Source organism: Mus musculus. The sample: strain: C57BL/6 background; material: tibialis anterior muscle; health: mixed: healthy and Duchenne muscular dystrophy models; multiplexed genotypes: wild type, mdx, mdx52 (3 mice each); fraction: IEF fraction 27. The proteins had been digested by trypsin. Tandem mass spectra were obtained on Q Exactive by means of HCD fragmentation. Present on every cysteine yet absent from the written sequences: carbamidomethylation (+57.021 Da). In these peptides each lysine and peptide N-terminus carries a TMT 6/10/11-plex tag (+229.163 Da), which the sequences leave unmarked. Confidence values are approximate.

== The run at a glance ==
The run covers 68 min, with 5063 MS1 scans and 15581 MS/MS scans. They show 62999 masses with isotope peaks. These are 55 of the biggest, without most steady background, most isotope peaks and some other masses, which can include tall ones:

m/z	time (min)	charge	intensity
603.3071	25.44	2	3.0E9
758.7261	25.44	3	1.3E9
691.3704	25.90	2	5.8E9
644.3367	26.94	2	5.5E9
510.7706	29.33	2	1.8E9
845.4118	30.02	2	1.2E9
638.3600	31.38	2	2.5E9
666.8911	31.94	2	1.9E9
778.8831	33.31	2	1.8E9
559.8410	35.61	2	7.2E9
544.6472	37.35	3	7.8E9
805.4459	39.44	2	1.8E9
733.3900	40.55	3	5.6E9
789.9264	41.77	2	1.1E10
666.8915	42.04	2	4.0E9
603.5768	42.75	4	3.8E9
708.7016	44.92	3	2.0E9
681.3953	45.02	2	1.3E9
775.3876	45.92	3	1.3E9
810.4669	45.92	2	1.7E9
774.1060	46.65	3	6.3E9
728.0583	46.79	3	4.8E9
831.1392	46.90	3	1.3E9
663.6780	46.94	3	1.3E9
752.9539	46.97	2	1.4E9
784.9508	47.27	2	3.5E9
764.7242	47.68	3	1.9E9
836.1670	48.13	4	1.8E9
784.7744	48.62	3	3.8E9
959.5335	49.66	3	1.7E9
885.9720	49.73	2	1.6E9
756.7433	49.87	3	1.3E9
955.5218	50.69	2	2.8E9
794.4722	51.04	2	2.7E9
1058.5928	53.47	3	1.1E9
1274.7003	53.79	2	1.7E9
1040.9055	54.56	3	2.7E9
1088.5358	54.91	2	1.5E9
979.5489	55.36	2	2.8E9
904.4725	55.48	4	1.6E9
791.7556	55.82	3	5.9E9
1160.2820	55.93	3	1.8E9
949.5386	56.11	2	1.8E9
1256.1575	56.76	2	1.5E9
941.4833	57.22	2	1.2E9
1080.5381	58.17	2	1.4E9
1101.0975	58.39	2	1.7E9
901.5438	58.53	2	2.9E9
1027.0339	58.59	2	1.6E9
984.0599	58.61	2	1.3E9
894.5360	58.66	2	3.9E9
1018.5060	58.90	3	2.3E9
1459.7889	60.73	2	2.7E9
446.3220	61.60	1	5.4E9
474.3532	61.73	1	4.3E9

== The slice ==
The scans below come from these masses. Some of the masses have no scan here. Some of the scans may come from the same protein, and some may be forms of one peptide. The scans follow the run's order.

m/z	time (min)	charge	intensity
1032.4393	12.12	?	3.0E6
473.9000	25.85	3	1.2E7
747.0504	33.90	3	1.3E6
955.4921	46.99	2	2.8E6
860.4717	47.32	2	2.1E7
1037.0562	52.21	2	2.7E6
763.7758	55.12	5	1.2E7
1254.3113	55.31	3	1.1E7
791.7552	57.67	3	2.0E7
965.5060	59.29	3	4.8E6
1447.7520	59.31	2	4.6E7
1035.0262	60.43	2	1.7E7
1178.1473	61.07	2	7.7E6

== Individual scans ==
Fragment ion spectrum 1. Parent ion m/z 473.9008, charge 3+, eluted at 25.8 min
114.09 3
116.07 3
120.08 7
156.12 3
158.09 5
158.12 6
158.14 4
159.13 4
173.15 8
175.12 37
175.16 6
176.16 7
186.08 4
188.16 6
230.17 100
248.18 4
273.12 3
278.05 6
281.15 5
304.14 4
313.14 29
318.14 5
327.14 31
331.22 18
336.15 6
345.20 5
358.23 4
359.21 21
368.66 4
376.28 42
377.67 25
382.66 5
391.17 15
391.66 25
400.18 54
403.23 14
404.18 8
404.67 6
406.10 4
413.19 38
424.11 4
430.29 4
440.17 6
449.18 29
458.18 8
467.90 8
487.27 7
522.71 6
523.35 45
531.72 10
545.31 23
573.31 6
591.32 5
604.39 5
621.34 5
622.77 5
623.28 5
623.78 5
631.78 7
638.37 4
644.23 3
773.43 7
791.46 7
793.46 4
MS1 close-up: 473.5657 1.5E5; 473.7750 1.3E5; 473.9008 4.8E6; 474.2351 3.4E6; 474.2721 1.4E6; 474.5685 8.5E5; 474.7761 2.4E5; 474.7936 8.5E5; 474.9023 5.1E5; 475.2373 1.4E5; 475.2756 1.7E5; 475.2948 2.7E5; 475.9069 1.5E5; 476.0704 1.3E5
Fragment assignments: none made
Sequence: none found

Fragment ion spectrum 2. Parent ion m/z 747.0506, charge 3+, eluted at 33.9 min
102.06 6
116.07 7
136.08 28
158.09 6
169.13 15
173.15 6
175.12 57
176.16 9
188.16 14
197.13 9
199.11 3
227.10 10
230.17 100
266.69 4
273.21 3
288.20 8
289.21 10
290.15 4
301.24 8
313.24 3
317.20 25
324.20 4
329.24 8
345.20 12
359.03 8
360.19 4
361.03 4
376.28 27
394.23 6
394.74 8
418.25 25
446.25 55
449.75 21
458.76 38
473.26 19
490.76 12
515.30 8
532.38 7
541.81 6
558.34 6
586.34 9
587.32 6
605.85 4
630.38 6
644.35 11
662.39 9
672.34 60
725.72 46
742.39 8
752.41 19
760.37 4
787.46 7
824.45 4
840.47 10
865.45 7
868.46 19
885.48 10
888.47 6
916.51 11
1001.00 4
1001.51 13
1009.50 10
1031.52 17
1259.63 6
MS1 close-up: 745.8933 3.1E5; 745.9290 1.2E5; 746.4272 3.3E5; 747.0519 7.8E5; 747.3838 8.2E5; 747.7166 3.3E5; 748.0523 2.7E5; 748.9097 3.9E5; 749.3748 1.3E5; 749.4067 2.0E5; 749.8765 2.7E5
Fragment assignments:
102.06: imm. E
136.08: imm. Y
158.09: y1-17
175.12: y1
230.17: intact tag
289.21: a1
290.15: y2
317.20: b1
360.19: internal PVY
418.25: a2
446.25: b2
458.76: y6-64^2
490.76: y6^2
515.30: a3
644.35: a4
672.34: b4
725.72: precursor-64^3
787.46: y5-64
840.47: a6
868.46: b6
916.51: y6-64
1031.52: b7
1259.63: b9
Sequence: SEPEPVYIDEGKM(+15.99)DR
Reliability: almost certain, 99%

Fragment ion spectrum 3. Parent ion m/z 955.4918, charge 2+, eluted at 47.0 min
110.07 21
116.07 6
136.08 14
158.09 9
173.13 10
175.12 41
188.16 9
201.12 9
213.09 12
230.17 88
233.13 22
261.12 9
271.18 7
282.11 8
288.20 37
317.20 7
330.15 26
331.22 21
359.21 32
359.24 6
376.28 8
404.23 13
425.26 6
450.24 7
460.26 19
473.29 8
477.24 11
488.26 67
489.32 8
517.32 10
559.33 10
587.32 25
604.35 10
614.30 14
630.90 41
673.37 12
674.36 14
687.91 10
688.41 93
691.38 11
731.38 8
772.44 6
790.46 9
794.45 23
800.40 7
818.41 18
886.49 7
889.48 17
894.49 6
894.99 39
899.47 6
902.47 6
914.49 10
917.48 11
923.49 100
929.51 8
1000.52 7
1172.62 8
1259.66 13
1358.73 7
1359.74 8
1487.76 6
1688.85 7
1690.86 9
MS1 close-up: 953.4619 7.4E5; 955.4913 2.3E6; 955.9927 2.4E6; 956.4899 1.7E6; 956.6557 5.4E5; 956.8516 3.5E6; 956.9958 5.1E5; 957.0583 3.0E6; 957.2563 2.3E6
Fragment assignments:
158.09: y1-17
175.12: y1
230.17: intact tag
271.18: y2-17
288.20: y2
331.22: a1
359.21: b1
460.26: a2
488.26: b2
559.33: a3
587.32: b3
674.36: b4
731.38: b5
800.40: b6-18
818.41: b6
889.48: a7
899.47: b7-18
917.48: b7
923.49: precursor-64^2
929.51: y8-64
1000.52: b8-64
1172.62: y11-64
1259.66: y12-64
1358.73: y13-64
1359.74: y13-64+i
1487.76: y14-64
Sequence: EEVSGSVM(+15.99)STLQELR
Reliability: almost certain, 99%

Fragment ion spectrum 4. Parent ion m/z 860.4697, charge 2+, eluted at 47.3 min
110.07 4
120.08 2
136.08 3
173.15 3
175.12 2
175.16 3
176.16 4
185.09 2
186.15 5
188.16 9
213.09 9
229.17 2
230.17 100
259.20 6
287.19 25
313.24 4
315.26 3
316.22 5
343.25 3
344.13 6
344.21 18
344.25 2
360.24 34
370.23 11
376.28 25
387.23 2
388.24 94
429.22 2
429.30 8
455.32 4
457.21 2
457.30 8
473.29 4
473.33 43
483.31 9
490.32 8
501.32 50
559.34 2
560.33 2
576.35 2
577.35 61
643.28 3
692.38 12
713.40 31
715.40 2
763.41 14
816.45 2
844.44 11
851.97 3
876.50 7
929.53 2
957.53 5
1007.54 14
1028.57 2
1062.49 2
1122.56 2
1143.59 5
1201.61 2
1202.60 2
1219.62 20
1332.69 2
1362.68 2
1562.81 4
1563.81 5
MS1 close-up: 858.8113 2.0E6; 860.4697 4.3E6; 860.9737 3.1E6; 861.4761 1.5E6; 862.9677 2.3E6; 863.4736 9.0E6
Fragment assignments:
185.09: internal PD-28
213.09: internal PD
230.17: intact tag
259.20: a1
287.19: b1
344.13: internal PDM
360.24: a2
370.23: b2-18
376.28: y1
388.24: b2
457.21: internal IPDM
473.29: y2-17
473.33: a3
483.31: b3-18
490.32: y2
501.32: b3
559.34: y3-18
560.33: y3-17
577.35: y3
643.28: internal PDMIAD
692.38: y4
713.40: b5
763.41: y5
816.45: a6
844.44: b6
876.50: y6
929.53: a7
957.53: b7
1007.54: y7
1028.57: b8
1122.56: y8
1143.59: b9
1201.61: y9-18
1202.60: y9-18+i
1219.62: y9
1332.69: y10
Sequence: GTIPDMIADSNK
Reliability: almost certain, 99%

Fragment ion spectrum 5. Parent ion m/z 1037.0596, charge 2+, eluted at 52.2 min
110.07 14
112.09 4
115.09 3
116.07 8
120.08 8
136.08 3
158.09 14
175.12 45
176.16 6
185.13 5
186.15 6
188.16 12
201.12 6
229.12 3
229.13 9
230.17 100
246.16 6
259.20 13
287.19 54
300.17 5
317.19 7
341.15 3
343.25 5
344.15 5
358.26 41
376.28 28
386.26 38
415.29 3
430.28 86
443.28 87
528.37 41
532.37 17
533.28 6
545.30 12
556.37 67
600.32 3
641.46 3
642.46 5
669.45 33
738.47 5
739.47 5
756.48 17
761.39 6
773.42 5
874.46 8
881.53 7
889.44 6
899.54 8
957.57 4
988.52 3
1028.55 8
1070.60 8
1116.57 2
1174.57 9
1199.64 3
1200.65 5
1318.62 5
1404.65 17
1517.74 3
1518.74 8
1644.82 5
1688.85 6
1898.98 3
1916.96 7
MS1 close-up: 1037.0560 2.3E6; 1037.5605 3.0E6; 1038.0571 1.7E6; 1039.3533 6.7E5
Fragment assignments:
112.09: imm. R-17
158.09: y1-17
175.12: y1
185.13: internal IA
201.12: internal IS
229.12: internal VE
229.13: y2-17
230.17: intact tag
246.16: y2
259.20: a1
287.19: b1
300.17: y3-17
317.19: y3
344.15: internal VED
358.26: a2
386.26: b2
415.29: a3
430.28: y4
443.28: b3
528.37: a4
545.30: y5
556.37: b4
641.46: a5
669.45: b5
738.47: b6-18
756.48: b6
773.42: y7
874.46: y8
881.53: b7-18
899.54: b7
1028.55: precursor-17^2
1070.60: b9
1174.57: y11
1404.65: y13
1517.74: y14
1898.98: b17
Sequence: GVGIISE(+14.02)GNETVEDIAAR
Reliability: highly likely, 90%

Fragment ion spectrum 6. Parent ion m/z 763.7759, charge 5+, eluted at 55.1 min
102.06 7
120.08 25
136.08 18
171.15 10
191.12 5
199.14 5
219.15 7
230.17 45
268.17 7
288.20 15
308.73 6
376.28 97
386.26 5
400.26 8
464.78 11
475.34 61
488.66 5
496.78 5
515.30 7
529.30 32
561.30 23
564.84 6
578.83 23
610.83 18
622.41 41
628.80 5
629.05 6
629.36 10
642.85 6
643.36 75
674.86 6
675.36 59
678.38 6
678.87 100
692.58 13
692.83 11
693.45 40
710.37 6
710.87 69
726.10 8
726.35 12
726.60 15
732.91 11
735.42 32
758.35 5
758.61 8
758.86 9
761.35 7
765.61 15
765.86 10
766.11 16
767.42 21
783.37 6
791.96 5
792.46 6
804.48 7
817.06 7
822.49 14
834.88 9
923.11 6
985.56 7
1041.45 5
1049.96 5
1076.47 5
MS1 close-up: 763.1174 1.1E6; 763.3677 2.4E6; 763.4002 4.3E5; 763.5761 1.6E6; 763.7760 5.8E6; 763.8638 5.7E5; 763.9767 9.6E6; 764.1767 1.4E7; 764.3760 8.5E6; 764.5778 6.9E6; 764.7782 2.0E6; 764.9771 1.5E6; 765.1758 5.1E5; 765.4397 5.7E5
Fragment assignments:
102.06: imm. E
120.08: imm. F
136.08: imm. Y
230.17: intact tag
376.28: y1
475.34: y2
496.78: b4^2
561.30: b5^2
610.83: b6^2
622.41: y3
675.36: b7^2
693.45: y4
710.87: b8^2
767.42: b9^2
804.48: y5-18
822.49: y5
985.56: y6
1076.47: y17-17^2
Sequence: M(+15.99)KEEEVEALLAGQEDSNGCINYEAFVK with a calcium ion in place of two protons (+37.947 Da); the site is not settled
Reliability: about even, 40%

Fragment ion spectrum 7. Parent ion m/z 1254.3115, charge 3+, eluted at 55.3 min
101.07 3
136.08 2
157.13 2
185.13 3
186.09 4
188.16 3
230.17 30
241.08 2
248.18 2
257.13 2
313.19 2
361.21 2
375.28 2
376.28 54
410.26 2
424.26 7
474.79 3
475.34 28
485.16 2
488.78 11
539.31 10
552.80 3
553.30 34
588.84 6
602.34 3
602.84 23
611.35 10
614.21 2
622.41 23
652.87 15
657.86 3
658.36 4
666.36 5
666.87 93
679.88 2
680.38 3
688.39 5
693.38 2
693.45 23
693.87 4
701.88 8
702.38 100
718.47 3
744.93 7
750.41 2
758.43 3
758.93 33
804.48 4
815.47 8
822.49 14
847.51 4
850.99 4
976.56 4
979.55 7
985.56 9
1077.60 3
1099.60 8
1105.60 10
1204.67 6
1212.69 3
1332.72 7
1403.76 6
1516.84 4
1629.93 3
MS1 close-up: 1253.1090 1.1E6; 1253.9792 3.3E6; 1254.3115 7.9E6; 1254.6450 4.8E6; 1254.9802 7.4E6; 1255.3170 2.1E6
Fragment assignments:
101.07: imm. Q
136.08: imm. Y
157.13: internal AL-28
185.13: internal AL
186.09: internal GQ
230.17: intact tag
257.13: internal AGQ
361.21: b1
376.28: y1
424.26: b3^2
475.34: y2
488.78: b4^2
553.30: b5^2
602.84: b6^2
622.41: y3
693.45: y4
693.87: b8-18^2
718.47: b2
750.41: b9-18^2
804.48: y5-18
822.49: y5
847.51: b3
976.56: b4
985.56: y6
1077.60: a5
1099.60: y7
1105.60: b5
1204.67: b6
1212.69: y8
Sequence: MKEEEVEALLAGQEDSNGCINYEAFVK
Reliability: almost certain, 99%

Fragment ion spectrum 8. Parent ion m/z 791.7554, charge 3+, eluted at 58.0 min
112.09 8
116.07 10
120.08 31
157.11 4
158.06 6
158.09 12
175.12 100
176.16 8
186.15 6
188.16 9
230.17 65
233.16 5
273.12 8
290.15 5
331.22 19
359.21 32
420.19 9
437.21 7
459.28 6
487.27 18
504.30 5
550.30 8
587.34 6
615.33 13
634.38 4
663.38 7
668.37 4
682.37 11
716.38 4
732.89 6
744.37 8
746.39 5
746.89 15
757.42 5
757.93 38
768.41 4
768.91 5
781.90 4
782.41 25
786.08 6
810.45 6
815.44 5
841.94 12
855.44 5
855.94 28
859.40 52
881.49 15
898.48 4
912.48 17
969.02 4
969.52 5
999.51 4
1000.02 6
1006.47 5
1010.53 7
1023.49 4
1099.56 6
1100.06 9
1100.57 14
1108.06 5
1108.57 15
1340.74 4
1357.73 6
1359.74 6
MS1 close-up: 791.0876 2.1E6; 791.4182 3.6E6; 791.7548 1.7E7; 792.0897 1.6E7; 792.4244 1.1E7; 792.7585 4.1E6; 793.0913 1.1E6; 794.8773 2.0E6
Fragment assignments:
112.09: imm. R-17
120.08: imm. F
157.11: y1-18
158.09: y1-17
175.12: y1
230.17: intact tag
273.12: y2-17
290.15: y2
331.22: a1
359.21: b1
420.19: y3-17
437.21: y3
459.28: a2
487.27: b2
550.30: y4
587.34: a3
615.33: b3
634.38: internal FKE
663.38: y5
682.37: b7^2
716.38: a4
744.37: b4
746.89: b8^2
757.93: y10^2
782.41: b9^2
786.08: precursor-17^3
810.45: y6
815.44: y11^2
855.94: b10^2
859.40: b5
881.49: y7
912.48: b11^2
969.02: b12^2
969.52: b12^2+i
999.51: y14-17^2
1000.02: y14-17^2+i
1006.47: b6
1010.53: y8
1100.06: b14^2
1100.57: b14^2+i
Sequence: EQQEDFKEAFLLFDR
Reliability: almost certain, 99%

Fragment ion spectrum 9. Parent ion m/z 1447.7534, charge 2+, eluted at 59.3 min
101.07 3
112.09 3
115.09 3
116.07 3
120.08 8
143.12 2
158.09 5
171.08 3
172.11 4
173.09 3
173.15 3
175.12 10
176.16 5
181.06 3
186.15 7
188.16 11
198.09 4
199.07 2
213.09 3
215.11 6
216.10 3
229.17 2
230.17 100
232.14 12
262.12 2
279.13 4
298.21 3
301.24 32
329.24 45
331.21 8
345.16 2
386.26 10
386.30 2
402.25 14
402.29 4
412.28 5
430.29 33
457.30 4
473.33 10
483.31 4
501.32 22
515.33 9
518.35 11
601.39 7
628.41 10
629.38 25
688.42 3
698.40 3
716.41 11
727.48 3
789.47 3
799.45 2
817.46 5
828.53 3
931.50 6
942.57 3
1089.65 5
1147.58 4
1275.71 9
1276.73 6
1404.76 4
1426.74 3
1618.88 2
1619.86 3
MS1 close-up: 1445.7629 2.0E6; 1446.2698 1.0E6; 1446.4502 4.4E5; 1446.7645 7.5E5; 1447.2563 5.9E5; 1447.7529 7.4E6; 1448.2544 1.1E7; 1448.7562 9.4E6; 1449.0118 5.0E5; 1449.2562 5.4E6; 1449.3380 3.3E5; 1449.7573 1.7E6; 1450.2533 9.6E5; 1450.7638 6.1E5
Fragment assignments:
101.07: imm. Q
112.09: imm. R-17
120.08: imm. F
158.09: y1-17
173.09: internal TA
175.12: y1
198.09: internal QS-18
215.11: y2-17
216.10: internal QS
230.17: intact tag
232.14: y2
262.12: internal FN
298.21: internal LLA
301.24: a1
329.24: b1
331.21: y3
402.25: y4
402.29: a2
412.28: b2-18
430.29: b2
473.33: a3
483.31: b3-18
501.32: b3
515.33: y5
601.39: a4
628.41: y6
629.38: b4
688.42: a5
698.40: b5-18
716.41: b5
727.48: y7
789.47: a6
799.45: b6-18
817.46: b6
828.53: y8
931.50: b7
942.57: y9
1089.65: y10
1147.58: b9
1275.71: y12
1404.76: y13
1618.88: y15
Sequence: VTAQSTNSEETIEGEFNTVLLAVGR
Reliability: almost certain, 99%

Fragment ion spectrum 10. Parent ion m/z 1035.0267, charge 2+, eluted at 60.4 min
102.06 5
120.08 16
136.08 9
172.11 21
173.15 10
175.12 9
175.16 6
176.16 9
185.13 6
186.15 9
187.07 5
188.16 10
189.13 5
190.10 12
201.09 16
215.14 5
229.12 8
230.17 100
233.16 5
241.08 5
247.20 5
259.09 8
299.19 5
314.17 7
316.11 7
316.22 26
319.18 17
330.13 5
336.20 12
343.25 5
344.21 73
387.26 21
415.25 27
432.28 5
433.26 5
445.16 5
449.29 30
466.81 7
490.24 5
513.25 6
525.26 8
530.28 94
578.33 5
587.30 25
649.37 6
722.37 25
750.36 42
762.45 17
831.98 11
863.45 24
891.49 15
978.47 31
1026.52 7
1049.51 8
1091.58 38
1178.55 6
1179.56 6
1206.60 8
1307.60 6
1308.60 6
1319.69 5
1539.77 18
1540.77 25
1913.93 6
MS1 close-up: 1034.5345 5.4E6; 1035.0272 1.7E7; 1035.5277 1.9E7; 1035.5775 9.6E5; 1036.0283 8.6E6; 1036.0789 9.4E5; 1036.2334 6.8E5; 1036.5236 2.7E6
Fragment assignments:
102.06: imm. E
120.08: imm. F
136.08: imm. Y
172.11: y1-17
185.13: internal LA
187.07: internal AD
189.13: y1
201.09: internal AE
229.12: internal ID
230.17: intact tag
241.08: internal EE-18
259.09: internal EE
314.17: internal ELA
316.11: internal DAE
316.22: a1
319.18: y2-17
330.13: internal AEE
336.20: y2
344.21: b1
387.26: a2
415.25: b2
445.16: internal DAEE
449.29: y3
513.25: b3-17
530.28: b3
578.33: y4
587.30: b4
649.37: y5
722.37: a5
750.36: b5
762.45: y6
863.45: b6
891.49: y7
978.47: b7
1026.52: precursor-17^2
1049.51: b8
1091.58: y9
1178.55: b9
1179.56: b9+i
1206.60: y10
1307.60: b10
1308.60: b10+i
1319.69: y11
1539.77: y13
1540.77: y13+i
Sequence: NADGYIDAEELAEIFR(+14.02)
Reliability: highly likely, 90%

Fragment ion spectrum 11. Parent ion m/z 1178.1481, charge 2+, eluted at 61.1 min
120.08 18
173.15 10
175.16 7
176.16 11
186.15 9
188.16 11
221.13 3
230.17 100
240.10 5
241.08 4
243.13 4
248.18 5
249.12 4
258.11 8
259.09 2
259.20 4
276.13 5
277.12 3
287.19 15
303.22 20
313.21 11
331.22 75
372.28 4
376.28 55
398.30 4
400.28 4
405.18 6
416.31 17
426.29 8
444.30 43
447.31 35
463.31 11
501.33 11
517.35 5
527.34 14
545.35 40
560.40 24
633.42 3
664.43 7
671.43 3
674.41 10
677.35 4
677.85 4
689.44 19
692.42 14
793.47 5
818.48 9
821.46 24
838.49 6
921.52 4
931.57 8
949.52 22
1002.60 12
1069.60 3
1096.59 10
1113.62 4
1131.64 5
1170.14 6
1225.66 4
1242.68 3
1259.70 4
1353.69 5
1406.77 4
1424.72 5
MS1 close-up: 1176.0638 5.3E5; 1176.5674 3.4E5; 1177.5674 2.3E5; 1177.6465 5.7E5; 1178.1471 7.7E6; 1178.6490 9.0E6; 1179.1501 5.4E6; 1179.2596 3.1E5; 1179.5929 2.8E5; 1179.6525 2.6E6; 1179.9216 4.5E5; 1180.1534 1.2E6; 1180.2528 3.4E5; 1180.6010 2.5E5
Fragment assignments:
120.08: imm. F
221.13: internal TF-28
230.17: intact tag
240.10: internal EQ-18
241.08: internal EE-18
243.13: internal LE
249.12: internal TF
258.11: internal EQ
259.09: internal EE
276.13: internal QF
277.12: internal FE
303.22: a1
331.22: b1
376.28: y1
405.18: internal FEQ
416.31: a2
426.29: b2-18
444.30: b2
447.31: y2
517.35: a3
527.34: b3-18
545.35: b3
560.40: y3
664.43: a4
671.43: y4-18
674.41: b4-18
689.44: y4
692.42: b4
793.47: a5
818.48: y5
821.46: b5
921.52: a6
931.57: y6
949.52: b6
1002.60: y7
1096.59: b7
1131.64: y8
1242.68: y9-17
1259.70: y9
1353.69: b9
1406.77: y10
1424.72: b10
Sequence: TITFEQFQEALEELAK
Reliability: almost certain, 99%

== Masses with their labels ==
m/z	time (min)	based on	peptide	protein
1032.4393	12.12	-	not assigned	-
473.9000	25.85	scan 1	not assigned	-
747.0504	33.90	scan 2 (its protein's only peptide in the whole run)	SEPEPVYIDEGKM(+15.99)DR	Stam2 (rests on one peptide)
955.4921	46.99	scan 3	EEVSGSVM(+15.99)STLQELR	Syne1
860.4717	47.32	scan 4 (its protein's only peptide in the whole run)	GTIPDMIADSNK	Nae1 (rests on one peptide)
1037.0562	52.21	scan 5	GVGIISE(+14.02)GNETVEDIAAR	Atp1a2 (or a close relative)
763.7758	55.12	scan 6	M(+15.99)KEEEVEALLAGQEDSNGCINYEAFVK and a calcium ion in place of two protons (+37.947 Da), position not fixed by the fragments (only a guess)	Myl1, if the peptide is right
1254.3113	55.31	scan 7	MKEEEVEALLAGQEDSNGCINYEAFVK	Myl1
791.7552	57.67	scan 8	EQQEDFKEAFLLFDR	Myl1
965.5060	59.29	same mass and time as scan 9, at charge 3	VTAQSTNSEETIEGEFNTVLLAVGR	Txnrd1
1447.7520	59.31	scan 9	VTAQSTNSEETIEGEFNTVLLAVGR	Txnrd1
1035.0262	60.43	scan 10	NADGYIDAEELAEIFR(+14.02)	Tnnc2
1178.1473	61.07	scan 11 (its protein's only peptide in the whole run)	TITFEQFQEALEELAK	Tppp (rests on one peptide)

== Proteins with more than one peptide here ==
- Scans 7 and 8: 2 peptides of Myosin light chain 1/3, skeletal muscle isoform (Myl1, P05977). These scans cover residues 44-58 and 157-183 of its 188 residues. Scan 6 may belong here too.